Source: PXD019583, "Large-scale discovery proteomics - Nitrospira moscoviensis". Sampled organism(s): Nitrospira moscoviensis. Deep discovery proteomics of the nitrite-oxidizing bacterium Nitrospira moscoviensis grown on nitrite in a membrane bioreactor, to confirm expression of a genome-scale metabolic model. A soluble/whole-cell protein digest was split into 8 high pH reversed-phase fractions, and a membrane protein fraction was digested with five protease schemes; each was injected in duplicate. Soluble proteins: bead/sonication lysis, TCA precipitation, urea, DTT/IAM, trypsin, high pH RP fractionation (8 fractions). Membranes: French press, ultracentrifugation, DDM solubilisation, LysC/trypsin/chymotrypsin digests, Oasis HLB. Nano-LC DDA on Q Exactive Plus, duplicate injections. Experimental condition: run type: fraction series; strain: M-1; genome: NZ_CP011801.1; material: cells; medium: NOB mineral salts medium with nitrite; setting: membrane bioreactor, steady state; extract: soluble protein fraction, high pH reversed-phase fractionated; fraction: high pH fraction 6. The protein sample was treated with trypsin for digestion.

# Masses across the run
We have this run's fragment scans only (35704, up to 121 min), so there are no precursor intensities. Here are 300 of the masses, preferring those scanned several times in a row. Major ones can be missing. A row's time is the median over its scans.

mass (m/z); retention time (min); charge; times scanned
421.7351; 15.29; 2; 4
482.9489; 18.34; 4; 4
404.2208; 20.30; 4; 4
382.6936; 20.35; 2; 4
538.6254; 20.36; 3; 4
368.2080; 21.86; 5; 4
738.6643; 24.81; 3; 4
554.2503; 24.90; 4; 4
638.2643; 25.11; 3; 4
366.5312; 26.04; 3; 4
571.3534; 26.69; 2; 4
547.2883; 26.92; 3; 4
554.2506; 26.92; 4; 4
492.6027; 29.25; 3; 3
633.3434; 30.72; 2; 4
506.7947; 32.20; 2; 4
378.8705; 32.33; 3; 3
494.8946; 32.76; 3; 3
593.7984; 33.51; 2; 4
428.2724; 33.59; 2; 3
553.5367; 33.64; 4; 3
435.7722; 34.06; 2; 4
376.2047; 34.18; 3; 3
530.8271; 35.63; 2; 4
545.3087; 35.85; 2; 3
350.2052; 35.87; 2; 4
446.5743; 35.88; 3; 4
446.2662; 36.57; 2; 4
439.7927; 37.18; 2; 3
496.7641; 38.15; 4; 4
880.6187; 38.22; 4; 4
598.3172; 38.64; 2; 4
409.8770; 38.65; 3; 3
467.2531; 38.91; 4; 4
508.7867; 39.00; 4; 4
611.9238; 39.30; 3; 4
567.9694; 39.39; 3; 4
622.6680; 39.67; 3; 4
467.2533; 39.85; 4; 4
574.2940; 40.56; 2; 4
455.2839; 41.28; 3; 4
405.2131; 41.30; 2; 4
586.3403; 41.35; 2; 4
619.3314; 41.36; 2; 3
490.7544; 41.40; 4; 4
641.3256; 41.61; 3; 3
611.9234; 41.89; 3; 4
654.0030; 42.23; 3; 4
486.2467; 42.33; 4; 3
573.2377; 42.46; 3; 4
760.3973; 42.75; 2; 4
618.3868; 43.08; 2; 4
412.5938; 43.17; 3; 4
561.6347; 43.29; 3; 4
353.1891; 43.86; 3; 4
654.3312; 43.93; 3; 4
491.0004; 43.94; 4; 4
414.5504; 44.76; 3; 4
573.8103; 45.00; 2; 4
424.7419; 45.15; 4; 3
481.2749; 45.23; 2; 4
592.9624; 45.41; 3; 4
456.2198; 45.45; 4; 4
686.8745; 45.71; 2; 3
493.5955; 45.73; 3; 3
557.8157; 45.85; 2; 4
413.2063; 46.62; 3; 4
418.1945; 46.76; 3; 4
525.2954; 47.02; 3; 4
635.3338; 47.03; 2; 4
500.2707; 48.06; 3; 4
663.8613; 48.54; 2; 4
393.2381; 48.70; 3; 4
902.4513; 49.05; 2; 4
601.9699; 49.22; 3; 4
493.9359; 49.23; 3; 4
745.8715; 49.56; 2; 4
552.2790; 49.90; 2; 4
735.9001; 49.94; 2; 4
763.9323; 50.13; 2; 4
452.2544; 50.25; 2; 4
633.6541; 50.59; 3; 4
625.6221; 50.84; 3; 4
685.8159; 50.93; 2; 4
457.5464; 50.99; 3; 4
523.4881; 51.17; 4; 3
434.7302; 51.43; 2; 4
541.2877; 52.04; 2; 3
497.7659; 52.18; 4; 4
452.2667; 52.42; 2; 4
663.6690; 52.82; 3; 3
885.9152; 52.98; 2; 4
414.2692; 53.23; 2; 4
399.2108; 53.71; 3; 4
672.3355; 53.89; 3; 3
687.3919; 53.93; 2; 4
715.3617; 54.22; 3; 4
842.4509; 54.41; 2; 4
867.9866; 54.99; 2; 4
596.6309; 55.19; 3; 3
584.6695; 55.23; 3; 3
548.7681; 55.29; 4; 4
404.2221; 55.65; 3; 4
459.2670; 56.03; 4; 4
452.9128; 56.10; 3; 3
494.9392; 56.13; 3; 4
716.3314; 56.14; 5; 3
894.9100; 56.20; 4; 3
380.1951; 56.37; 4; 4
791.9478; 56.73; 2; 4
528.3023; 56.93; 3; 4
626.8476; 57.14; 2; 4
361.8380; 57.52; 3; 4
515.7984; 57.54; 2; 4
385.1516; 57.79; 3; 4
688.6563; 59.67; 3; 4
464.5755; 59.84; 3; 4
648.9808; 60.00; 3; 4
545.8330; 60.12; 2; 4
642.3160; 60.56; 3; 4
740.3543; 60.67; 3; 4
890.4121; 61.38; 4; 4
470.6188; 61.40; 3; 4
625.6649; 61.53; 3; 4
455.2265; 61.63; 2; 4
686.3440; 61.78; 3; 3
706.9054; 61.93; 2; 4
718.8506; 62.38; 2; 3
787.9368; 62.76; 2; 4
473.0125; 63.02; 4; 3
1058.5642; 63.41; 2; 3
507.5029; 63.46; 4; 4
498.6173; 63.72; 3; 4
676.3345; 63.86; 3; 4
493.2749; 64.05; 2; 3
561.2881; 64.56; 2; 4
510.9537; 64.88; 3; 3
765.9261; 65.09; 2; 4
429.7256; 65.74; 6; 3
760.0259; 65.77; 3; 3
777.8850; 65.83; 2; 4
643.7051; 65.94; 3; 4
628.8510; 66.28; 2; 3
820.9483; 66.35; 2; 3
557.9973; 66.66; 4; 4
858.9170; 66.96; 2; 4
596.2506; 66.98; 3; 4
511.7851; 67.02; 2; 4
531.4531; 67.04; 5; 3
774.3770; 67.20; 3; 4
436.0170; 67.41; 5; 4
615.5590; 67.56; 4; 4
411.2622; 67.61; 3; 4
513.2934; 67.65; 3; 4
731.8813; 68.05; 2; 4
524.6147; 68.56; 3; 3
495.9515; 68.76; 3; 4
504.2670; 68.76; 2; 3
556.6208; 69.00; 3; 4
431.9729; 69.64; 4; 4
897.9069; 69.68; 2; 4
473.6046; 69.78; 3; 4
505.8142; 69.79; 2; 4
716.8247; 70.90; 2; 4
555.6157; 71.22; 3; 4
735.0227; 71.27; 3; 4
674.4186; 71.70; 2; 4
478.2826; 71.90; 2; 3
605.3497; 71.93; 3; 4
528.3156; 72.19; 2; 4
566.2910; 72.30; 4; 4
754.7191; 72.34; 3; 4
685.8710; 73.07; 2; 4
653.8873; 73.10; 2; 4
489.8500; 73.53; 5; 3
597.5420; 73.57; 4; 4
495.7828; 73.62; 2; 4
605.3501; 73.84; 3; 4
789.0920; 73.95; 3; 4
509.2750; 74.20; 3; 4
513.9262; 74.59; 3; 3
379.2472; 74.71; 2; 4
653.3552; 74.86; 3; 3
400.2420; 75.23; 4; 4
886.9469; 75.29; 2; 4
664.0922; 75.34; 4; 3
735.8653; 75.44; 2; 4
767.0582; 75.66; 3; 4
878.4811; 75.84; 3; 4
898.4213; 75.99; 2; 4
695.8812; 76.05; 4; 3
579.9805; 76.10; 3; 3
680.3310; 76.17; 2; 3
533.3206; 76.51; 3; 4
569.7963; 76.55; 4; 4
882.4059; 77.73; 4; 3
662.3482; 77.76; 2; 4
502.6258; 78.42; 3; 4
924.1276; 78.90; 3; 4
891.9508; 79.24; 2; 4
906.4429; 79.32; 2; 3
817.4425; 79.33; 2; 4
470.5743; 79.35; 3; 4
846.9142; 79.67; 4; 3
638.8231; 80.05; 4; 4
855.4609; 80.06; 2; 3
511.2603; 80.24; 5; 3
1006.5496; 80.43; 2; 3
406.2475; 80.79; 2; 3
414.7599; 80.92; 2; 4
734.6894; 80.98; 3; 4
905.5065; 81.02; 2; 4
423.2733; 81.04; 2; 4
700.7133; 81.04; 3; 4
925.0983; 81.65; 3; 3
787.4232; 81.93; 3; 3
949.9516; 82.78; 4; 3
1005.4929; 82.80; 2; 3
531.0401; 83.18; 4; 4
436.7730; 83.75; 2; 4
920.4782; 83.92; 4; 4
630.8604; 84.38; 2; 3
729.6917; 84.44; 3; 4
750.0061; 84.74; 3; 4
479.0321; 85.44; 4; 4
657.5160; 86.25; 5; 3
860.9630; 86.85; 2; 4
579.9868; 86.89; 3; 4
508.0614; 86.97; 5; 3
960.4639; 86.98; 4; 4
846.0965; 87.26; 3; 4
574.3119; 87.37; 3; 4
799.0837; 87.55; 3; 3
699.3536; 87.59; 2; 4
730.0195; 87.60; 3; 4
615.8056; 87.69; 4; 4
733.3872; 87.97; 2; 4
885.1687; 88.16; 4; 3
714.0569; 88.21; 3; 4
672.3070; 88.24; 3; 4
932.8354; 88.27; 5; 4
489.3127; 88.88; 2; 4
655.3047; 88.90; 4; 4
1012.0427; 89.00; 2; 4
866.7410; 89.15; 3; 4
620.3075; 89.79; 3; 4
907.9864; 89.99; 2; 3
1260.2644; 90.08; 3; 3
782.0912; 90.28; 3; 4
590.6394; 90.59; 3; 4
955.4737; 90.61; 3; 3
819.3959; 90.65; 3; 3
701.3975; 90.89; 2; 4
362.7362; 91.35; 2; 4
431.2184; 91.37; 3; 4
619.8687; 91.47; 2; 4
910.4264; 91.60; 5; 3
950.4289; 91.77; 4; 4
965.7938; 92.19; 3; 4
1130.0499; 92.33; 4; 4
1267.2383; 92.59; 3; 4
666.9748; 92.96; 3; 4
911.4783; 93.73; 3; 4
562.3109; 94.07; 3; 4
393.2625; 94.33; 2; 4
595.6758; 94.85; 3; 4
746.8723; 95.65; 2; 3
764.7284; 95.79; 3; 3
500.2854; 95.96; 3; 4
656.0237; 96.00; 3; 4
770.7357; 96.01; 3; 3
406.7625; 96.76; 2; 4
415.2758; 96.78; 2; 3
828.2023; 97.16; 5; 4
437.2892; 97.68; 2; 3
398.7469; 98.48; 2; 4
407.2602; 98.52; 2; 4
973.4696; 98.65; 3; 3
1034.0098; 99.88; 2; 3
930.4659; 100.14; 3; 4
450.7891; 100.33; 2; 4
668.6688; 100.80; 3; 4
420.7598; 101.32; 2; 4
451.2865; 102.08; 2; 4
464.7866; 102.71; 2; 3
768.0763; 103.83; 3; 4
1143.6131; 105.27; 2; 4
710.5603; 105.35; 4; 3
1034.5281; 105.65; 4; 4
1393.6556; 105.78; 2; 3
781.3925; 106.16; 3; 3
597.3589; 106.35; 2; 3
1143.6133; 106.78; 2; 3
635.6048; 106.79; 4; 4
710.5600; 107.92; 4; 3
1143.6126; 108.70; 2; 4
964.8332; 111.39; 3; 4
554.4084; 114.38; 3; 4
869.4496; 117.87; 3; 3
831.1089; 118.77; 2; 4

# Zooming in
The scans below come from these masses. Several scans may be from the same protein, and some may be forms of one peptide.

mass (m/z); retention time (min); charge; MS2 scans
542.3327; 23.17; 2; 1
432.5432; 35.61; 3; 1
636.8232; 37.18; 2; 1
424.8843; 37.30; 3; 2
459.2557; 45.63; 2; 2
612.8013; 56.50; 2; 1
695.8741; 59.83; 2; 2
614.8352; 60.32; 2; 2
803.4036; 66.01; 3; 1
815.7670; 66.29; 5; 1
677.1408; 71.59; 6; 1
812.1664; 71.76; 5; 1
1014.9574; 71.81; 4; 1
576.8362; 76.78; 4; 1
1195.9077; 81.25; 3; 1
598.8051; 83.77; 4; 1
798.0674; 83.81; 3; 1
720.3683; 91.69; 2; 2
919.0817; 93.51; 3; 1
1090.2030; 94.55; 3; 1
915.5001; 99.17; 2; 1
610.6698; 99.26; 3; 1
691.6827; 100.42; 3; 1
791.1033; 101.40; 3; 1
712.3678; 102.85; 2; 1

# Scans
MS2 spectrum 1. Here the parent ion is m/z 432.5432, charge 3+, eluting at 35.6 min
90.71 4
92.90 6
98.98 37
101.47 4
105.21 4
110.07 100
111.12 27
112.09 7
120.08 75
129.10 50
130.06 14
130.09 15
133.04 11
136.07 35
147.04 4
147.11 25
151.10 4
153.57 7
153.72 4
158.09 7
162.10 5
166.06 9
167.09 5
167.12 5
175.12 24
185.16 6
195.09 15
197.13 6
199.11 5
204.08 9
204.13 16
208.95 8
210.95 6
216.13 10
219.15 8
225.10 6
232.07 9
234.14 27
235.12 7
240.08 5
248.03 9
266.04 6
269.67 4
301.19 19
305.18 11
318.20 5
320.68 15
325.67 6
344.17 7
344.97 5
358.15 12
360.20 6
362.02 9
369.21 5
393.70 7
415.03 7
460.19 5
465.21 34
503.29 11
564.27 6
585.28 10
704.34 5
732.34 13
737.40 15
Peptide matches:
- YGHLNFVC[Carbamidomethyl]ASK	confident
Fragment annotation: 147.11 = y1 +K, 234.14 = y2 +S, 305.18 = y3 +A, 465.21 = y4 +C[Carbamidomethyl], 564.27 = y5 +V, 358.15 = b3 +YGH, 585.28 = b5 +LN, 732.34 = b6 +F, 129.10 = y1-H2O, 130.09 = y1-NH3, 216.13 = y2-H2O, 704.34 = a6, 167.09 = internal GH-CO, 195.09 = internal GH, 204.08 = internal C[Carbamidomethyl]A-CO, 232.07 = internal C[Carbamidomethyl]A, 110.07 = imm. H, 120.08 = imm. F, 133.04 = imm. C(cam), 136.07 = imm. Y

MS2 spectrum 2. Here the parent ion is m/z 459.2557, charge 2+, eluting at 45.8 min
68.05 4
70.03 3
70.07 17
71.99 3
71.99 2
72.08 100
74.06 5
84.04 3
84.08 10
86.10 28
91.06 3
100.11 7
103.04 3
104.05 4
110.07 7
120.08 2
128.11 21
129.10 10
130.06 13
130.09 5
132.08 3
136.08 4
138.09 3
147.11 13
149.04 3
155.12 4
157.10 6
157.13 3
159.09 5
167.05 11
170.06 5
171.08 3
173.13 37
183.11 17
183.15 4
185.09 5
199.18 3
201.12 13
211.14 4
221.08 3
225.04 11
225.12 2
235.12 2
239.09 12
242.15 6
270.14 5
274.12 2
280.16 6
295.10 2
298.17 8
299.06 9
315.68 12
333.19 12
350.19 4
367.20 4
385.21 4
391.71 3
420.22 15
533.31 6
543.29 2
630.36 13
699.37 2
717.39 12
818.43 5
Peptide matches:
- VTSPLSWK	confident
Fragment annotation: 147.11 = y1 +K, 333.19 = y2 +W, 420.22 = y3 +S, 533.31 = y4 +L, 630.36 = y5 +P, 315.68 = y5 2+, 717.39 = y6 +S, 818.43 = y7 +T, 201.12 = b2 +VT, 385.21 = b4 +SP, 129.10 = y1-H2O, 130.09 = y1-NH3, 699.37 = y6-H2O, 350.19 = y6-H2O 2+, 183.11 = b2-H2O, 270.14 = b3-H2O, 367.20 = b4-H2O, 173.13 = a2, 157.10 = internal SP-CO, 183.15 = internal PL-CO, 185.09 = internal SP, 211.14 = internal PL, 274.12 = internal SW, 280.16 = internal SPL-H2O, 298.17 = internal SPL, 70.07 = imm. P, 72.08 = imm. V, 74.06 = imm. T, 84.08 = imm. K-NH3, 86.10 = imm. L/I, 159.09 = imm. W

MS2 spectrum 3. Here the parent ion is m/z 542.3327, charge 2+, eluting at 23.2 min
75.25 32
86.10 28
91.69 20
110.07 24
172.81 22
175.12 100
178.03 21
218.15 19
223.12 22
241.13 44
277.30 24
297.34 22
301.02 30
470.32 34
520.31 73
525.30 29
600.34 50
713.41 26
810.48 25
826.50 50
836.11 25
Peptide matches:
- TRLTQPLVR	confident
Fragment annotation: 175.12 = y1 +R, 826.50 = y7, 600.34 = b5, 810.48 = b7 +PL, 241.13 = b2-NH3, 86.10 = imm. L/I

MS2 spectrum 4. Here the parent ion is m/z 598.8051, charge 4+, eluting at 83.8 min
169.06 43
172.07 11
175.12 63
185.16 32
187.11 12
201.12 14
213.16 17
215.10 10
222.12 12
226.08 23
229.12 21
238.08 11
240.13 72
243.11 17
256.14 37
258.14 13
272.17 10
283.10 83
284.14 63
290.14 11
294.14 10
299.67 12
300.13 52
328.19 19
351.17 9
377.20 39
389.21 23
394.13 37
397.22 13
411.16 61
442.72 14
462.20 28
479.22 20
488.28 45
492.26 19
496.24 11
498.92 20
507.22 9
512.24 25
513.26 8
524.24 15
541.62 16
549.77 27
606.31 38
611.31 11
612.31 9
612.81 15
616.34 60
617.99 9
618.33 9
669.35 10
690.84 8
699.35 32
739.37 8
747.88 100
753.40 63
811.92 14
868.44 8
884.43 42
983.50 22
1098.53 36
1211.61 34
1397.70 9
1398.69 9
Peptide matches:
- EGNQLVEKPWLDVMHQVVDR	confident
Fragment annotation: 175.12 = y1 +R, 290.14 = y2 +D, 389.21 = y3 +V, 488.28 = y4 +V, 616.34 = y5 +Q, 753.40 = y6 +H, 377.20 = y6 2+, 884.43 = y7 +M, 442.72 = y7 2+, 983.50 = y8 +V, 492.26 = y8 2+, 1098.53 = y9 +D, 549.77 = y9 2+, 1211.61 = y10 +L, 606.31 = y10 2+, 1397.70 = y11 +W, 699.35 = y11 2+, 747.88 = y12 2+ +P, 498.92 = y12 3+, 811.92 = y13 2+ +K, 541.62 = y13 3+, 299.67 = y5-H2O 2+, 690.84 = y11-NH3 2+, 169.06 = b2-H2O, 283.10 = b3-H2O, 411.16 = b4-H2O, 524.24 = b5-H2O, 172.07 = internal GN, 185.16 = internal LV-CO, 187.11 = internal DV-CO, 201.12 = internal VE-CO, 213.16 = internal LV, 215.10 = internal DV, 229.12 = internal VE, 240.13 = internal EK-H2O, 243.11 = internal NQ, 256.14 = internal PW-CO, 258.14 = internal EK, 284.14 = internal PW, 300.13 = internal GNQ, 328.19 = internal LDV, 397.22 = internal PWL, 611.31 = internal PWLDV, 1398.69 = y11 iso1

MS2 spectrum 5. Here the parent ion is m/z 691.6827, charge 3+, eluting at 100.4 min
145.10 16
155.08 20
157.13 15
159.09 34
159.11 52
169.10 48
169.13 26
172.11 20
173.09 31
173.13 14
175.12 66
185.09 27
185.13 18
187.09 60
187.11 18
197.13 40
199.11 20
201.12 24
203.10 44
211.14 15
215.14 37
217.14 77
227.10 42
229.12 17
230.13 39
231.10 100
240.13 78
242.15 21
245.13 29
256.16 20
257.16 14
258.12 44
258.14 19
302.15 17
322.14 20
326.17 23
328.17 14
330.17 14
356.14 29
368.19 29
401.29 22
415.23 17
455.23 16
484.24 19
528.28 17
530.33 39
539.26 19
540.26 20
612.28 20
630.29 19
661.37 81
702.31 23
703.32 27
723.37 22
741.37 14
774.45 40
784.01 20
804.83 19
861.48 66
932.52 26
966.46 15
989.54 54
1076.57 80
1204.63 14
Peptide matches:
- AWDGSLPAAQSGASLMEILR	confident
Fragment annotation: 175.12 = y1 +R, 401.29 = y3 +IL, 530.33 = y4 +E, 661.37 = y5 +M, 774.45 = y6 +L, 861.48 = y7 +S, 932.52 = y8 +A, 989.54 = y9 +G, 1076.57 = y10 +S, 1204.63 = y11 +Q, 258.12 = b2 +AW, 630.29 = b6, 612.28 = b6-H2O, 230.13 = a2, 240.13 = internal PAA, 258.14 = internal GSL, 368.19 = internal PAAQ, 455.23 = internal PAAQS, 159.09 = imm. W

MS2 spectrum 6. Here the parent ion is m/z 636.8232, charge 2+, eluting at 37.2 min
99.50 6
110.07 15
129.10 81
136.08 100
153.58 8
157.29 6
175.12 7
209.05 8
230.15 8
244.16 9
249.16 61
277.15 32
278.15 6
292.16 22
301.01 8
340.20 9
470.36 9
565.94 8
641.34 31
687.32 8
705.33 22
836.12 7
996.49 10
Peptide matches:
- YLYKPWQM[Oxidation]K	probable
Fragment annotation: 705.33 = y5, 996.49 = y7 +YK, 277.15 = b2 +YL, 129.10 = y1-H2O, 230.15 = y2-CH4SO, 641.34 = y5-CH4SO, 249.16 = a2, 292.16 = internal YK, 136.08 = imm. Y

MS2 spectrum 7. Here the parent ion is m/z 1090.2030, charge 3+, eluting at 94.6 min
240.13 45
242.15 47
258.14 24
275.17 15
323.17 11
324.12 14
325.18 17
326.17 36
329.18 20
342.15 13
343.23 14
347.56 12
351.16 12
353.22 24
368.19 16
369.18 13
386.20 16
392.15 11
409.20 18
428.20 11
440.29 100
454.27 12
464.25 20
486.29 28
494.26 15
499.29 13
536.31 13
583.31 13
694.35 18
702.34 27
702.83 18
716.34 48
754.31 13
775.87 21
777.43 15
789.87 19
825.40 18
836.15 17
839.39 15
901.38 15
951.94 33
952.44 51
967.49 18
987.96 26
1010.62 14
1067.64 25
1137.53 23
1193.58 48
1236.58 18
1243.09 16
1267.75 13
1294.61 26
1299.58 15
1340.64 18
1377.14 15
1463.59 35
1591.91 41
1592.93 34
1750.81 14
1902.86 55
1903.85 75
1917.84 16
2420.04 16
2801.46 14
Peptide matches:
- GSLQLGVQPDLSVAPGTC[Carbamidomethyl]FFPEHFNEPPVK selected as M+1	probable
Fragment annotation: 343.23 = y3 +PVK, 440.29 = y4 +P, 967.49 = y8, 1193.58 = y10 +PE, 1340.64 = y11 +F, 1902.86 = y16, 951.94 = y16 2+, 1243.09 = y22 2+, 258.14 = b3 +GSL, 386.20 = b4 +Q, 499.29 = b5 +L, 240.13 = b3-H2O, 368.19 = b4-H2O, 369.18 = b4-NH3, 325.18 = internal VQP, 326.17 = internal PDL, 329.18 = internal SLQ, 754.31 = internal PEHFNE, 952.44 = y16 2+ iso1, 1903.85 = y16 iso1

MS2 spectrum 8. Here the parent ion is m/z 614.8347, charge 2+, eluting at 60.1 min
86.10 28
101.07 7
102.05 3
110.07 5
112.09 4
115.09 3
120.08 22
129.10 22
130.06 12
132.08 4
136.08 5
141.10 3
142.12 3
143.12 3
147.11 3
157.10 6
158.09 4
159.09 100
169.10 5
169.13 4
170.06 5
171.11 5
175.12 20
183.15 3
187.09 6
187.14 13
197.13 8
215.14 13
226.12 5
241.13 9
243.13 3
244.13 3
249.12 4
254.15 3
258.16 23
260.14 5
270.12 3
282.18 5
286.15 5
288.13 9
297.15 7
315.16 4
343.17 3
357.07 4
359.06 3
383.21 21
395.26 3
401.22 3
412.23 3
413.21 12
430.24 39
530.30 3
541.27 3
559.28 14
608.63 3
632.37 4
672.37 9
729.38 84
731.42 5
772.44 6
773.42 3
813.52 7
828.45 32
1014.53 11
Peptide matches:
- LTWVGIEPASR	confident
Fragment annotation: 175.12 = y1 +R, 430.24 = y4 +PAS, 559.28 = y5 +E, 672.37 = y6 +I, 729.38 = y7 +G, 828.45 = y8 +V, 1014.53 = y9 +W, 215.14 = b2 +LT, 401.22 = b3 +W, 158.09 = y1-NH3, 412.23 = y4-H2O, 413.21 = y4-NH3, 541.27 = y5-H2O, 197.13 = b2-H2O, 383.21 = b3-H2O, 187.14 = a2, 129.10 = internal VG-CO, 141.10 = internal PA-CO, 143.12 = internal GI-CO, 157.10 = internal VG, 169.10 = internal PA, 171.11 = internal GI, 243.13 = internal IE, 258.16 = internal WV-CO, 260.14 = internal TW-CO, 270.12 = internal TW-H2O, 286.15 = internal WV, 288.13 = internal TW, 343.17 = internal WVG, 86.10 = imm. L/I, 102.05 = imm. E, 112.09 = imm. R-NH3, 159.09 = imm. W

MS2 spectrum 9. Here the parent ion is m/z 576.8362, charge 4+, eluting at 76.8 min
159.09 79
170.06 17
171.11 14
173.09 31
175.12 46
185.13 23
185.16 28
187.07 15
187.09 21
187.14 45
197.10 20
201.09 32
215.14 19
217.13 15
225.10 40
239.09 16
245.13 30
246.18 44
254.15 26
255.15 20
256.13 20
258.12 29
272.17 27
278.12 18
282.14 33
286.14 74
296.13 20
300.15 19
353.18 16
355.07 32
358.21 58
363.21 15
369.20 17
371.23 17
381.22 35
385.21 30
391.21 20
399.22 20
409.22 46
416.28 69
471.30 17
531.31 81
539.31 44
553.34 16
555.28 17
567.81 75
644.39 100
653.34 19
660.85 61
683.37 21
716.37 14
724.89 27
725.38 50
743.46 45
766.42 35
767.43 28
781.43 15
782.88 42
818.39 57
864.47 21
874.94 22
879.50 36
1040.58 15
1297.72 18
Peptide matches:
- LASHPFLIKPGTEGLVIDGLVK	confident
Fragment annotation: 246.18 = y2 +VK, 416.28 = y4 +GL, 531.31 = y5 +D, 644.39 = y6 +I, 743.46 = y7 +V, 1297.72 = y13, 185.13 = b2 +LA, 409.22 = b4 +SH, 653.34 = b6 +PF, 766.42 = b7 +L, 879.50 = b8 +I, 724.89 = b14 2+, 781.43 = b15 2+ +L, 254.15 = b3-H2O, 391.21 = b4-H2O, 716.37 = b14-NH3 2+, 381.22 = a4, 256.13 = internal PGT, 278.12 = internal ASH-H2O, 282.14 = internal EGL-H2O, 286.14 = internal IDG, 296.13 = internal ASH, 300.15 = internal EGL, 358.21 = internal PFL, 385.21 = internal VIDG, 399.22 = internal EGLV

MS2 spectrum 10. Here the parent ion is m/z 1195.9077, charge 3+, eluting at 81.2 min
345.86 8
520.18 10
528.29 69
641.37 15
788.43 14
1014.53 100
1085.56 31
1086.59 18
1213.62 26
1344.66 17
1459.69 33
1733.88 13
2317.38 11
Peptide matches:
- LGKPGC[Carbamidomethyl]GVNTLTEEANEQGAVDMGAAPEFLPGQAR selected as M+1	possible
Fragment annotation: 528.29 = y5, 641.37 = y6 +L, 788.43 = y7 +F, 1014.53 = y9 +PE, 1085.56 = y10 +A, 1213.62 = y12 +GA, 1344.66 = y13 +M, 1459.69 = y14 +D

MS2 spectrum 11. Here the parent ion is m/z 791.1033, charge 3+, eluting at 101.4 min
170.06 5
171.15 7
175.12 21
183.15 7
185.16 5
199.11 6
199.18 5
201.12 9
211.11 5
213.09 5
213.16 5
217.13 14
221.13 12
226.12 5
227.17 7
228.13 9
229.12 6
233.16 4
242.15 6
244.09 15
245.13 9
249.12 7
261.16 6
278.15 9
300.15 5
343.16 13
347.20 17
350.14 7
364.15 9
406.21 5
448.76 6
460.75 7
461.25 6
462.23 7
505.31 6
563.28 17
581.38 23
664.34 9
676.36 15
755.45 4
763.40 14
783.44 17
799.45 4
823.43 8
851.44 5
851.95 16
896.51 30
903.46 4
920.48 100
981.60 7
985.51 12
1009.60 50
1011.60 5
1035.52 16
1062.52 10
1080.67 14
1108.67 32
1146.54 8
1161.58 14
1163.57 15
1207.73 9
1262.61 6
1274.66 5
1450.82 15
Peptide matches:
- AALERLELLVVQDPFLTDTAR selected as M+1	confident
Fragment annotation: 175.12 = y1 +R, 347.20 = y3 +TA, 462.23 = y4 +D, 563.28 = y5 +T, 676.36 = y6 +L, 823.43 = y7 +F, 920.48 = y8 +P, 460.75 = y8 2+, 1035.52 = y9 +D, 1163.57 = y10 +Q, 1262.61 = y11 +V, 783.44 = b7, 896.51 = b8 +L, 448.76 = b8 2+, 1009.60 = b9 +L, 505.31 = b9 2+, 1108.67 = b10 +V, 1207.73 = b11 +V, 1450.82 = b13 +QD, 903.46 = y8-NH3, 1146.54 = y10-NH3, 981.60 = a9, 1080.67 = a10, 185.16 = internal LV-CO, 199.18 = internal LL-CO, 213.09 = internal DP, 213.16 = internal LV, 217.13 = internal PF-CO, 227.17 = internal LL, 228.13 = internal VQ, 244.09 = internal QD, 245.13 = internal PF, 343.16 = internal VQD

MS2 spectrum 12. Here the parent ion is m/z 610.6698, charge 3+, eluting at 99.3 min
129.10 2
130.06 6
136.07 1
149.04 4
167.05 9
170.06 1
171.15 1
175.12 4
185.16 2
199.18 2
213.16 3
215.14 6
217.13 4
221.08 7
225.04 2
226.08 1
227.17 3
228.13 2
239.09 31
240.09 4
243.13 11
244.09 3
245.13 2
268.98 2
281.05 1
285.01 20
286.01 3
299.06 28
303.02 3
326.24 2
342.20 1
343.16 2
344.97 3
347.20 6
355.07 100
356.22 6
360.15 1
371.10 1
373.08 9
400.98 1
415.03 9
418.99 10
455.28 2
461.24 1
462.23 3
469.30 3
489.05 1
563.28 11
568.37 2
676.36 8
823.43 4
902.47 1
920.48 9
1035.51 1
Peptide matches:
- LELLVVQDPFLTDTAR	confident
Fragment annotation: 175.12 = y1 +R, 347.20 = y3 +TA, 462.23 = y4 +D, 563.28 = y5 +T, 676.36 = y6 +L, 823.43 = y7 +F, 920.48 = y8 +P, 1035.51 = y9 +D, 243.13 = b2 +LE, 356.22 = b3 +L, 469.30 = b4 +L, 568.37 = b5 +V, 902.47 = y8-H2O, 215.14 = a2, 326.24 = internal LLV, 343.16 = internal VQD, 360.15 = internal DPF, 455.28 = internal ELLV

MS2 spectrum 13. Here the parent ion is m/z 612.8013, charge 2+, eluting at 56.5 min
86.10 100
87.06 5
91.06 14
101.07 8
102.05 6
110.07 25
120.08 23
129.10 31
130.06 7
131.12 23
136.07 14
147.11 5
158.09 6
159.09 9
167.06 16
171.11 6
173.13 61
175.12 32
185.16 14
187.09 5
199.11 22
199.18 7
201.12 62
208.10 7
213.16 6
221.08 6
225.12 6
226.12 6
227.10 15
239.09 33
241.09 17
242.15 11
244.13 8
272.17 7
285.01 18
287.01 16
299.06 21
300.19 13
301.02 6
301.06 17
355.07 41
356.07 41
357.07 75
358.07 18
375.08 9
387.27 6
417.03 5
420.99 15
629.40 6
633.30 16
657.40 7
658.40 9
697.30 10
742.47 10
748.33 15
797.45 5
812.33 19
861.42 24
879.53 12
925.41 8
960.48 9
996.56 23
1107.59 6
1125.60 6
Peptide matches:
- SLVLDFNM[Oxidation]NR	confident
Fragment annotation: 175.12 = y1 +R, 697.30 = y5, 812.33 = y6 +D, 925.41 = y7 +L, 201.12 = b2 +SL, 300.19 = b3 +V, 158.09 = y1-NH3, 633.30 = y5-CH4SO, 748.33 = y6-CH4SO, 861.42 = y7-CH4SO, 173.13 = a2, 86.10 = imm. L/I, 87.06 = imm. N, 120.08 = imm. F

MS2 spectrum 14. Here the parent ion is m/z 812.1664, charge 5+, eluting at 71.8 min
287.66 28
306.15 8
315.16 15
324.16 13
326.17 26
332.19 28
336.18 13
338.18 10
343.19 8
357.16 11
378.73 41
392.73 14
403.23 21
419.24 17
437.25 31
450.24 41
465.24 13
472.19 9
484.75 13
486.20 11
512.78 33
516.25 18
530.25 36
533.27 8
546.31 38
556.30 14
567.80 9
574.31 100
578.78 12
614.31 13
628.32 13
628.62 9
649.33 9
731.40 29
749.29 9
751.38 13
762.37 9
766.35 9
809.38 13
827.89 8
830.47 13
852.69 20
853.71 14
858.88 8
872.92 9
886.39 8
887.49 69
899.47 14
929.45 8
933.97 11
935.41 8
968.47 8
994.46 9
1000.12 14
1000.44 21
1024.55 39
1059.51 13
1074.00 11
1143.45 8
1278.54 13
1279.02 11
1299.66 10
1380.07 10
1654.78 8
Peptide matches:
- HLSVHPLDC[Carbamidomethyl]PVC[Carbamidomethyl]DADGHC[Carbamidomethyl]ELQDMAFQHGVTNLANAK	confident
Fragment annotation: 332.19 = y3 +NAK, 403.23 = y4 +A, 731.40 = y7 +TNL, 830.47 = y8 +V, 887.49 = y9 +G, 1024.55 = y10 +H, 512.78 = y10 2+, 1299.66 = y12 +FQ, 751.38 = y14 2+ +MA, 872.92 = y16 2+ +QD, 1074.00 = y19 2+ +C[Carbamidomethyl]EL, 1000.12 = y27 3+, 338.18 = b3 +HLS, 437.25 = b4 +V, 574.31 = b5 +H, 287.66 = b5 2+, 336.18 = b6 2+ +P, 392.73 = b7 2+ +L, 899.47 = b8 +D, 450.24 = b8 2+, 530.25 = b9 2+ +C[Carbamidomethyl], 578.78 = b10 2+ +P, 628.32 = b11 2+ +V, 858.88 = b15 2+, 1278.54 = b22 2+, 852.69 = b22 3+, 315.16 = y3-NH3, 567.80 = y11-H2O 2+, 419.24 = b4-H2O, 556.30 = b5-H2O, 546.31 = a5, 306.15 = internal SVH-H2O, 324.16 = internal SVH, 326.17 = internal PLD, 357.16 = internal C[Carbamidomethyl]PV, 472.19 = internal DC[Carbamidomethyl]PV, 486.20 = internal PLDC[Carbamidomethyl]

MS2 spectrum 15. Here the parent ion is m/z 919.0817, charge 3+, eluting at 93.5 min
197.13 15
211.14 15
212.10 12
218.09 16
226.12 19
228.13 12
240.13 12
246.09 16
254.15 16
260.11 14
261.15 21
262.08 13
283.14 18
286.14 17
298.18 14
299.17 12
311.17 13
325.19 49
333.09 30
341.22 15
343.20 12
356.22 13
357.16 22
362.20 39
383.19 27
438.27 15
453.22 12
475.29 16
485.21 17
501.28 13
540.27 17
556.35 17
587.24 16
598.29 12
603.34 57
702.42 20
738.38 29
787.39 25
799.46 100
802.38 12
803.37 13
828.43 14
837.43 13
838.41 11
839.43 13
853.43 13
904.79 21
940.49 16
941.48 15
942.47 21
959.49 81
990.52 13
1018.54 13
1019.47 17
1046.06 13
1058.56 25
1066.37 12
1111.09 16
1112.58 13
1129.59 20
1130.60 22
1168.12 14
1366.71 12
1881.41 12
Peptide matches:
- GDLPLSC[Carbamidomethyl]EFC[Carbamidomethyl]GDC[Carbamidomethyl]LAVC[Carbamidomethyl]PVGAITNK selected as M+2	confident
Fragment annotation: 261.15 = y2 +NK, 362.20 = y3 +T, 475.29 = y4 +I, 603.34 = y6 +GA, 702.42 = y7 +V, 799.46 = y8 +P, 959.49 = y9 +C[Carbamidomethyl], 1058.56 = y10 +V, 1129.59 = y11 +A, 286.14 = b3 +GDL, 383.19 = b4 +P, 343.20 = y7-NH3 2+, 941.48 = y9-H2O, 942.47 = y9-NH3, 1112.58 = y11-NH3, 228.13 = internal VGA, 254.15 = internal PVG, 298.18 = internal PLS, 325.19 = internal PVGA, 333.09 = internal C[Carbamidomethyl]GD, 341.22 = internal VGAI, 357.16 = internal VC[Carbamidomethyl]P, 438.27 = internal PVGAI, 587.24 = internal PLSC[Carbamidomethyl]E, 1130.60 = y11 iso1

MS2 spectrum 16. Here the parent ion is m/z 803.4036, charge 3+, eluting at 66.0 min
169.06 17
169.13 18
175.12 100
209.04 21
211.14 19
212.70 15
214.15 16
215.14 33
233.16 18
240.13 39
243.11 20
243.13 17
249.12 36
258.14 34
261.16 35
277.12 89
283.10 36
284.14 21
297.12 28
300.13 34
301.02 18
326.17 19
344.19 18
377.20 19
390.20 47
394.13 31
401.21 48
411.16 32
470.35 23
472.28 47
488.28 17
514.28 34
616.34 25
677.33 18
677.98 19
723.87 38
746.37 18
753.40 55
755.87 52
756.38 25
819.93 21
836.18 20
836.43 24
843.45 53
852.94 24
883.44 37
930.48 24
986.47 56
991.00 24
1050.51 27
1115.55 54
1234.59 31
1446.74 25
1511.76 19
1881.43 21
Compared with scan 4, this peptide measures about 16.00 Da heavier. Shared peaks include that scan's y1, y4, y5, y6 and y6 2+. Shifted by that mass, divided by the ion's charge: scan 4's y12 2+ to 755.87, y13 2+ to 819.93.
Peptide matches:
- EGNQLVEKPWLDVM[Oxidation]HQVVDR	probable
Fragment annotation: 175.12 = y1 +R, 488.28 = y4 +VVD, 616.34 = y5 +Q, 753.40 = y6 +H, 377.20 = y6 2+, 755.87 = y12 2+, 819.93 = y13 2+ +K, 836.43 = y7-CH4SO, 1446.74 = y12-CH4SO, 723.87 = y12-CH4SO 2+, 169.06 = b2-H2O, 283.10 = b3-H2O, 411.16 = b4-H2O, 746.37 = b13-NH3 2+, 300.13 = internal GNQ
Probable co-eluting peptide: FELVGQSPAMQQLR/2 at m/z 802.41, with 277.12 = b2, 390.20 = b3, 843.45 = y7, 930.48 = y8, 1115.55 = y10

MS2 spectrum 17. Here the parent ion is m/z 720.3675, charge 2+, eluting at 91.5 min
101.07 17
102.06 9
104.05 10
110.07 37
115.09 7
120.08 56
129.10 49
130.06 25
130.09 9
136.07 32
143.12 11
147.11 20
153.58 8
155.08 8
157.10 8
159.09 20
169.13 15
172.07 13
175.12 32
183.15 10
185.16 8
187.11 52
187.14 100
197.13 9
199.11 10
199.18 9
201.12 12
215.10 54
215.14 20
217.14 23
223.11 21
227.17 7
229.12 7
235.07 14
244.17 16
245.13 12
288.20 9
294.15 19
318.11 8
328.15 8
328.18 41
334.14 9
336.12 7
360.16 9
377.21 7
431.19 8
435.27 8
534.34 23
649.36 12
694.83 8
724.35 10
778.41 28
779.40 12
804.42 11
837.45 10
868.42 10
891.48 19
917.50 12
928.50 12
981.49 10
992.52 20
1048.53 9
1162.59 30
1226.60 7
Peptide matches:
- DVLMIDALQFM[Oxidation]K	probable
Fragment annotation: 147.11 = y1 +K, 294.15 = y2 +M[Oxidation], 868.42 = y7, 215.10 = b2 +DV, 328.18 = b3 +L, 129.10 = y1-H2O, 130.09 = y1-NH3, 377.21 = y3-CH4SO, 804.42 = y7-CH4SO, 187.11 = a2, 360.16 = internal MID, 431.19 = internal MIDA, 101.07 = imm. Q, 104.05 = imm. M, 120.08 = imm. F

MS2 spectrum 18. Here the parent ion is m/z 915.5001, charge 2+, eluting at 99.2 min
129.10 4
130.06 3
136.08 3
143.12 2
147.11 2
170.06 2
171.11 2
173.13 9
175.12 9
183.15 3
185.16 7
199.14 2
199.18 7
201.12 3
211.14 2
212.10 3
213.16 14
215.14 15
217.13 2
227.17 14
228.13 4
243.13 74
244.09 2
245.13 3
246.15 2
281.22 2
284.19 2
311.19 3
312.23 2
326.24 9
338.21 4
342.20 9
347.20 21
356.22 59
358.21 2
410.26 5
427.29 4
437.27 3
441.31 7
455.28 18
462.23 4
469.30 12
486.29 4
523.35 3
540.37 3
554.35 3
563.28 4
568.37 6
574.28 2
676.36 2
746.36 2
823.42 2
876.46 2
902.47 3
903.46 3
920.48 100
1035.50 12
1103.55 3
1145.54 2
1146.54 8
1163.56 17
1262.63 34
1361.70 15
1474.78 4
Same neutral mass as scan 12, at another charge and at about the same time. Recurring here: scan 12's y1, y3, y4, y5, y6, y7, y8 and y9.
Peptide matches:
- LELLVVQDPFLTDTAR	confident
Fragment annotation: 175.12 = y1 +R, 246.15 = y2 +A, 347.20 = y3 +T, 462.23 = y4 +D, 563.28 = y5 +T, 676.36 = y6 +L, 823.42 = y7 +F, 920.48 = y8 +P, 1035.50 = y9 +D, 1163.56 = y10 +Q, 1262.63 = y11 +V, 1361.70 = y12 +V, 1474.78 = y13 +L, 243.13 = b2 +LE, 356.22 = b3 +L, 469.30 = b4 +L, 568.37 = b5 +V, 902.47 = y8-H2O, 903.46 = y8-NH3, 1146.54 = y10-NH3, 215.14 = a2, 540.37 = a5, 185.16 = internal LV-CO, 199.14 = internal VV, 199.18 = internal LL-CO, 213.16 = internal LV, 217.13 = internal PF-CO, 227.17 = internal LL, 228.13 = internal VQ, 244.09 = internal QD, 245.13 = internal PF, 312.23 = internal LVV, 326.24 = internal LLV, 358.21 = internal PFL, 455.28 = internal ELLV, 574.28 = internal PFLTD

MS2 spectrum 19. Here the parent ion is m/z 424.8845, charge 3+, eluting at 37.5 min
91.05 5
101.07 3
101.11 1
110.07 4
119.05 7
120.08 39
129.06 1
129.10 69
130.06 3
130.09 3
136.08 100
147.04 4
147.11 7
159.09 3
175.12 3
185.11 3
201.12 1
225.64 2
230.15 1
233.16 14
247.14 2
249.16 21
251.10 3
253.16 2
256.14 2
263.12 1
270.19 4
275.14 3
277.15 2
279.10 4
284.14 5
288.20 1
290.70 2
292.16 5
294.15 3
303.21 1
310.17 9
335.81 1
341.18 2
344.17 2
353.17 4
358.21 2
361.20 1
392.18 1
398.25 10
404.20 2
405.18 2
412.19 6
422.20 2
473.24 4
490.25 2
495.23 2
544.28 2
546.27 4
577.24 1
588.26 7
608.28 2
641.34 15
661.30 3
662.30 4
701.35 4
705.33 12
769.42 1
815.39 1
Peptide matches:
- YLYKPWQM[Oxidation]K	confident
Fragment annotation: 147.11 = y1 +K, 294.15 = y2 +M[Oxidation], 422.20 = y3 +Q, 608.28 = y4 +W, 705.33 = y5 +P, 353.17 = y5 2+, 277.15 = b2 +YL, 129.10 = y1-H2O, 130.09 = y1-NH3, 230.15 = y2-CH4SO, 358.21 = y3-CH4SO, 404.20 = y3-H2O, 405.18 = y3-NH3, 641.34 = y5-CH4SO, 249.16 = a2, 412.19 = internal PWQ, 101.07 = imm. Q, 101.11 = imm. K, 136.08 = imm. Y, 159.09 = imm. W

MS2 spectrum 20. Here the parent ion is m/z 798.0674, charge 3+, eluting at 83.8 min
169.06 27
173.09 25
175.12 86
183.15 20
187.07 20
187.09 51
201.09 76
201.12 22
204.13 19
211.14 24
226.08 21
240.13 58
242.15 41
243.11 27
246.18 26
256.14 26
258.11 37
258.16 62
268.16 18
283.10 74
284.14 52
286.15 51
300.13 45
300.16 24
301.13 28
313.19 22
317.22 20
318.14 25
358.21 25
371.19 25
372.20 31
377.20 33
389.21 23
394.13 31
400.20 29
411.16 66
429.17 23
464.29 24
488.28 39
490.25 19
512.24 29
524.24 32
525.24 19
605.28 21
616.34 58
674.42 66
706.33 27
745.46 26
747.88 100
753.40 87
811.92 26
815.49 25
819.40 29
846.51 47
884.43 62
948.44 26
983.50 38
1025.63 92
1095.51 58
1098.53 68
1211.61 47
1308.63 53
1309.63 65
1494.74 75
Same neutral mass as scan 4, at another charge and at about the same time. Shared peaks include that scan's y6, y6 2+, y7, y8, y9, y10, y12 2+ and y13 2+.
Peptide matches:
- EGNQLVEKPWLDVMHQVVDR	confident
Fragment annotation: 175.12 = y1 +R, 389.21 = y3 +VD, 488.28 = y4 +V, 616.34 = y5 +Q, 753.40 = y6 +H, 377.20 = y6 2+, 884.43 = y7 +M, 983.50 = y8 +V, 1098.53 = y9 +D, 1211.61 = y10 +L, 1494.74 = y12 +PW, 747.88 = y12 2+, 811.92 = y13 2+ +K, 187.07 = b2 +EG, 429.17 = b4 +NQ, 169.06 = b2-H2O, 283.10 = b3-H2O, 411.16 = b4-H2O, 524.24 = b5-H2O, 300.13 = internal GNQ, 512.24 = internal PWLD
Probable co-eluting peptide: AEVAC[Carbamidomethyl]VTC[Carbamidomethyl]GQTGEAITAPLFLGK/3 at m/z 798.39, with 201.09 = b2, 204.13 = y2, 300.16 = b3, 317.22 = y3, 371.19 = b4, 464.29 = y4, 674.42 = y6, 745.46 = y7, 846.51 = y8

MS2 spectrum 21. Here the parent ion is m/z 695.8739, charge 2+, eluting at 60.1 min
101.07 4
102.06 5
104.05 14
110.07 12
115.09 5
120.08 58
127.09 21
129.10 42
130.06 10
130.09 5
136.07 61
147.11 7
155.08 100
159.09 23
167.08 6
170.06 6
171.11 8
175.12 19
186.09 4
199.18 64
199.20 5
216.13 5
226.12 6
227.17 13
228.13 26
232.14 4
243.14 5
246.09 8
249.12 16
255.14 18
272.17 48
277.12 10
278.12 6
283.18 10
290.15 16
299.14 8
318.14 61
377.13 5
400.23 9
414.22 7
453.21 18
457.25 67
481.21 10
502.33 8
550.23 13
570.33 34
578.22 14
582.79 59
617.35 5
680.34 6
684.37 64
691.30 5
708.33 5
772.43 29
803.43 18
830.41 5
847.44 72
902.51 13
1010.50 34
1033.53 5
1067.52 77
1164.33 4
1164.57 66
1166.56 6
Peptide matches:
- LLPGYYNLGQPR	confident
Fragment annotation: 175.12 = y1 +R, 272.17 = y2 +P, 400.23 = y3 +Q, 457.25 = y4 +G, 570.33 = y5 +L, 684.37 = y6 +N, 847.44 = y7 +Y, 1010.50 = y8 +Y, 1067.52 = y9 +G, 1164.57 = y10 +P, 582.79 = y10 2+, 227.17 = b2 +LL, 255.14 = y2-NH3, 830.41 = y7-NH3, 199.18 = a2, 127.09 = internal PG-CO, 155.08 = internal PG, 171.11 = internal LG, 226.12 = internal QP, 228.13 = internal NL, 318.14 = internal PGY, 481.21 = internal PGYY, 708.33 = internal PGYYNL, 101.07 = imm. Q, 136.07 = imm. Y

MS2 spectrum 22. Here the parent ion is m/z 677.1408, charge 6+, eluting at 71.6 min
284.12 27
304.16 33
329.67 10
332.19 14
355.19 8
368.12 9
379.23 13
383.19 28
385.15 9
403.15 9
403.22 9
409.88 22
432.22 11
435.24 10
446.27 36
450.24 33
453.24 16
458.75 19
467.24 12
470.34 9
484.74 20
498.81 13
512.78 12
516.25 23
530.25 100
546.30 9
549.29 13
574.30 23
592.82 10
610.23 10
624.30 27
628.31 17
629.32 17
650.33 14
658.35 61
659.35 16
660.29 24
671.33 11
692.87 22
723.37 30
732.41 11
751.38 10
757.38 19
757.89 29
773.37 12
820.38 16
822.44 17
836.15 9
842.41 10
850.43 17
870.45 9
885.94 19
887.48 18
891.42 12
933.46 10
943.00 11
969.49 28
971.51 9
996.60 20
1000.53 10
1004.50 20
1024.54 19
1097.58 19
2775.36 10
Peptide matches:
- HLSVHPLDC[Carbamidomethyl]PVC[Carbamidomethyl]DADGHC[Carbamidomethyl]ELQDMAFQHGVTNLANAK selected as M+1	possible
Fragment annotation: 332.19 = y3 +NAK, 403.22 = y4 +A, 887.48 = y9, 1024.54 = y10 +H, 512.78 = y10 2+, 650.33 = y12 2+ +FQ, 751.38 = y14 2+ +MA, 574.30 = b5, 450.24 = b8 2+ +PLD, 530.25 = b9 2+ +C[Carbamidomethyl], 628.31 = b11 2+ +PV, 870.45 = y9-NH3, 435.24 = y9-H2O 2+

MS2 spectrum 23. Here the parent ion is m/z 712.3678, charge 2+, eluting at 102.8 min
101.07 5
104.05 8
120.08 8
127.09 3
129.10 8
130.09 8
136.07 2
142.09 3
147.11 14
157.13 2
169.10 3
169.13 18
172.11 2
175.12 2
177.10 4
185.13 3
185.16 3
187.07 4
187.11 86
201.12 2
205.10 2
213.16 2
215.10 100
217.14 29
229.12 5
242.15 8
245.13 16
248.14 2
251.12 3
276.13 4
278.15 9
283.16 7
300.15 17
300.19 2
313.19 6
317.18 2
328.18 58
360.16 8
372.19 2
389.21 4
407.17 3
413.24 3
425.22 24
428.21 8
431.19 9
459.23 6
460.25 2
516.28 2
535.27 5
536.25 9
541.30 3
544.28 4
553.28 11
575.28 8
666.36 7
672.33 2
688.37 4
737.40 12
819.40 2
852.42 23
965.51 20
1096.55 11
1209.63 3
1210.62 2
Against scan 17, this peptide measures about 16.00 Da lighter. The peaks in common include that scan's b2, b3 and y1. Shifted by that mass: scan 17's y2 to 278.15, y7 to 852.42.
Peptide matches:
- DVLMIDALQFMK	confident
Fragment annotation: 147.11 = y1 +K, 278.15 = y2 +M, 425.22 = y3 +F, 553.28 = y4 +Q, 666.36 = y5 +L, 737.40 = y6 +A, 852.42 = y7 +D, 965.51 = y8 +I, 1096.55 = y9 +M, 1209.63 = y10 +L, 215.10 = b2 +DV, 328.18 = b3 +L, 459.23 = b4 +M, 129.10 = y1-H2O, 130.09 = y1-NH3, 535.27 = y4-H2O, 536.25 = y4-NH3, 187.11 = a2, 300.19 = a3, 157.13 = internal AL-CO, 185.13 = internal AL, 185.16 = internal VL-CO, 187.07 = internal DA, 201.12 = internal ID-CO, 213.16 = internal VL, 217.14 = internal LM-CO, 229.12 = internal ID, 242.15 = internal LQ, 245.13 = internal LM, 248.14 = internal QF-CO, 276.13 = internal QF, 300.15 = internal IDA, 313.19 = internal ALQ, 360.16 = internal MID, 389.21 = internal LQF, 407.17 = internal QFM, 413.24 = internal IDAL, 428.21 = internal DALQ, 431.19 = internal MIDA, 460.25 = internal ALQF, 101.07 = imm. Q, 104.05 = imm. M, 120.08 = imm. F

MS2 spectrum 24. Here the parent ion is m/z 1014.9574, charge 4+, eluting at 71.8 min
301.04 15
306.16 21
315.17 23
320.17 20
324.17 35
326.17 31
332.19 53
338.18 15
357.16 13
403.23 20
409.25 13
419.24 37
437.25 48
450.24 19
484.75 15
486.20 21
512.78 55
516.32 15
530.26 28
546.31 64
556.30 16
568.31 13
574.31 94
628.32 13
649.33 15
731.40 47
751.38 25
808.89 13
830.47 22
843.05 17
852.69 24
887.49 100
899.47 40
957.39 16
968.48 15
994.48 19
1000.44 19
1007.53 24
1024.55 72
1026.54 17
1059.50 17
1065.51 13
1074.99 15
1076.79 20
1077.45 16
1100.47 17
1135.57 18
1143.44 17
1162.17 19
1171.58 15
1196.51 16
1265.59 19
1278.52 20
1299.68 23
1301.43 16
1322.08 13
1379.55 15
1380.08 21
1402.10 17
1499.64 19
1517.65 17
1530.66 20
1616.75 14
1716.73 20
Same neutral mass as scan 14, at another charge and at about the same time. The peaks in common include that scan's y4, y7, y8, y9, y10, y10 2+, y12 and y14 2+.
Peptide matches:
- HLSVHPLDC[Carbamidomethyl]PVC[Carbamidomethyl]DADGHC[Carbamidomethyl]ELQDMAFQHGVTNLANAK	confident
Fragment annotation: 332.19 = y3 +NAK, 403.23 = y4 +A, 731.40 = y7 +TNL, 830.47 = y8 +V, 887.49 = y9 +G, 1024.55 = y10 +H, 512.78 = y10 2+, 1299.68 = y12 +FQ, 751.38 = y14 2+ +MA, 808.89 = y15 2+ +D, 843.05 = y23 3+, 1499.64 = y27 2+, 338.18 = b3 +HLS, 437.25 = b4 +V, 574.31 = b5 +H, 899.47 = b8 +PLD, 450.24 = b8 2+, 1059.50 = b9 +C[Carbamidomethyl], 530.26 = b9 2+, 628.32 = b11 2+ +PV, 1530.66 = b13 +C[Carbamidomethyl]D, 1716.73 = b15 +AD, 1100.47 = b19 2+, 1278.52 = b22 2+ +LQD, 852.69 = b22 3+, 1379.55 = b24 2+ +MA, 315.17 = y3-NH3, 1007.53 = y10-NH3, 1135.57 = y11-NH3, 320.17 = b3-H2O, 419.24 = b4-H2O, 556.30 = b5-H2O, 409.25 = a4, 546.31 = a5, 306.16 = internal SVH-H2O, 324.17 = internal SVH, 326.17 = internal PLD, 357.16 = internal C[Carbamidomethyl]PV

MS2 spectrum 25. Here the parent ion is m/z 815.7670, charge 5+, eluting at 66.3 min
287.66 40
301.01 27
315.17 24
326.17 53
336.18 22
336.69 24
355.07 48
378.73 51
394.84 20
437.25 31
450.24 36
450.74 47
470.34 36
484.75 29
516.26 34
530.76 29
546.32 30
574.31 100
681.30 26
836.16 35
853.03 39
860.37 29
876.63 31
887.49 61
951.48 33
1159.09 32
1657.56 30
Peptide matches:
- HLSVHPLDC[Carbamidomethyl]PVC[Carbamidomethyl]DADGHC[Carbamidomethyl]ELQDM[Oxidation]AFQHGVTNLANAK selected as M+2	possible
Fragment annotation: 887.49 = y9, 437.25 = b4, 574.31 = b5 +H, 287.66 = b5 2+, 336.18 = b6 2+ +P, 450.24 = b8 2+ +LD, 315.17 = y3-NH3, 546.32 = a5, 326.17 = internal PLD, 336.69 = b6 2+ iso1, 450.74 = b8 2+ iso1

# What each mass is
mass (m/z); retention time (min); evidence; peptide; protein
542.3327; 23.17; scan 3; TRLTQPLVR; Putative NADH-quinone oxidoreductase, subunit G (A0A0K2G6N0)
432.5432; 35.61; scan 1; YGHLNFVC[Carbamidomethyl]ASK; Putative NADH-quinone oxidoreductase, subunit G (A0A0K2G6N0)
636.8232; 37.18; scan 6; YLYKPWQM[Oxidation]K; Putative NADH-quinone oxidoreductase, subunit G (A0A0K2G6N0)
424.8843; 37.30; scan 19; YLYKPWQM[Oxidation]K; Putative NADH-quinone oxidoreductase, subunit G (A0A0K2G6N0)
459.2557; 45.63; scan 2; VTSPLSWK; Putative NADH-quinone oxidoreductase, subunit G (A0A0K2G6N0)
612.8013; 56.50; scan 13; SLVLDFNM[Oxidation]NR; Putative NADH-quinone oxidoreductase, subunit G (A0A0K2G6N0)
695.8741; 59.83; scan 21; LLPGYYNLGQPR; Putative NADH-quinone oxidoreductase, subunit G (A0A0K2G6N0)
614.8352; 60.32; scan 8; LTWVGIEPASR; Putative NADH-quinone oxidoreductase, subunit G (A0A0K2G6N0)
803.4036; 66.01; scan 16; EGNQLVEKPWLDVM[Oxidation]HQVVDR; Putative NADH-quinone oxidoreductase, subunit G (A0A0K2G6N0)
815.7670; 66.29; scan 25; HLSVHPLDC[Carbamidomethyl]PVC[Carbamidomethyl]DADGHC[Carbamidomethyl]ELQDM[Oxidation]AFQHGVTNLANAK selected as M+2 (uncertain); Putative NADH-quinone oxidoreductase, subunit G (A0A0K2G6N0), if the peptide is right
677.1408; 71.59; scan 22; HLSVHPLDC[Carbamidomethyl]PVC[Carbamidomethyl]DADGHC[Carbamidomethyl]ELQDMAFQHGVTNLANAK selected as M+1 (uncertain); Putative NADH-quinone oxidoreductase, subunit G (A0A0K2G6N0), if the peptide is right
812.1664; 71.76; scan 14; HLSVHPLDC[Carbamidomethyl]PVC[Carbamidomethyl]DADGHC[Carbamidomethyl]ELQDMAFQHGVTNLANAK; Putative NADH-quinone oxidoreductase, subunit G (A0A0K2G6N0)
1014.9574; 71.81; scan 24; HLSVHPLDC[Carbamidomethyl]PVC[Carbamidomethyl]DADGHC[Carbamidomethyl]ELQDMAFQHGVTNLANAK; Putative NADH-quinone oxidoreductase, subunit G (A0A0K2G6N0)
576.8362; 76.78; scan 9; LASHPFLIKPGTEGLVIDGLVK; Putative NADH-quinone oxidoreductase, subunit G (A0A0K2G6N0)
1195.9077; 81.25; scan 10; LGKPGC[Carbamidomethyl]GVNTLTEEANEQGAVDMGAAPEFLPGQAR selected as M+1 (uncertain); Putative NADH-quinone oxidoreductase, subunit G (A0A0K2G6N0), if the peptide is right
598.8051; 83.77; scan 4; EGNQLVEKPWLDVMHQVVDR; Putative NADH-quinone oxidoreductase, subunit G (A0A0K2G6N0)
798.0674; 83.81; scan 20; EGNQLVEKPWLDVMHQVVDR; Putative NADH-quinone oxidoreductase, subunit G (A0A0K2G6N0)
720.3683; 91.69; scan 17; DVLMIDALQFM[Oxidation]K; Putative NADH-quinone oxidoreductase, subunit G (A0A0K2G6N0)
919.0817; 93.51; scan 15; GDLPLSC[Carbamidomethyl]EFC[Carbamidomethyl]GDC[Carbamidomethyl]LAVC[Carbamidomethyl]PVGAITNK selected as M+2; Putative NADH-quinone oxidoreductase, subunit G (A0A0K2G6N0)
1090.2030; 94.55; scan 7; GSLQLGVQPDLSVAPGTC[Carbamidomethyl]FFPEHFNEPPVK selected as M+1; Putative NADH-quinone oxidoreductase, subunit G (A0A0K2G6N0)
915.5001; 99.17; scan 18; LELLVVQDPFLTDTAR; Putative NADH-quinone oxidoreductase, subunit G (A0A0K2G6N0)
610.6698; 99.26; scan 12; LELLVVQDPFLTDTAR; Putative NADH-quinone oxidoreductase, subunit G (A0A0K2G6N0)
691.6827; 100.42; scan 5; AWDGSLPAAQSGASLMEILR; Putative NADH-quinone oxidoreductase, subunit G (A0A0K2G6N0)
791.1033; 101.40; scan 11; AALERLELLVVQDPFLTDTAR selected as M+1; Putative NADH-quinone oxidoreductase, subunit G (A0A0K2G6N0)
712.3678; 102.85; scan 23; DVLMIDALQFMK; Putative NADH-quinone oxidoreductase, subunit G (A0A0K2G6N0)

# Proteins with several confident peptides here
- Scans 1, 2, 3, 4, 5, 6, 7, 8, 9, 11, 12, 13, 14, 15, 16, 17, 18, 19, 20, 21, 23 and 24: 16 peptides of Putative NADH-quinone oxidoreductase, subunit G (NITMOv2_0163, A0A0K2G6N0). These scans cover residues 104-139, 149-158, 171-182, 193-217, 221-229, 256-263, 294-322, 370-380, 443-464, 601-620, 649-669, 740-751, 842-871 and 889-899 of its 901 residues. Scans 10, 22 and 25 may belong here too.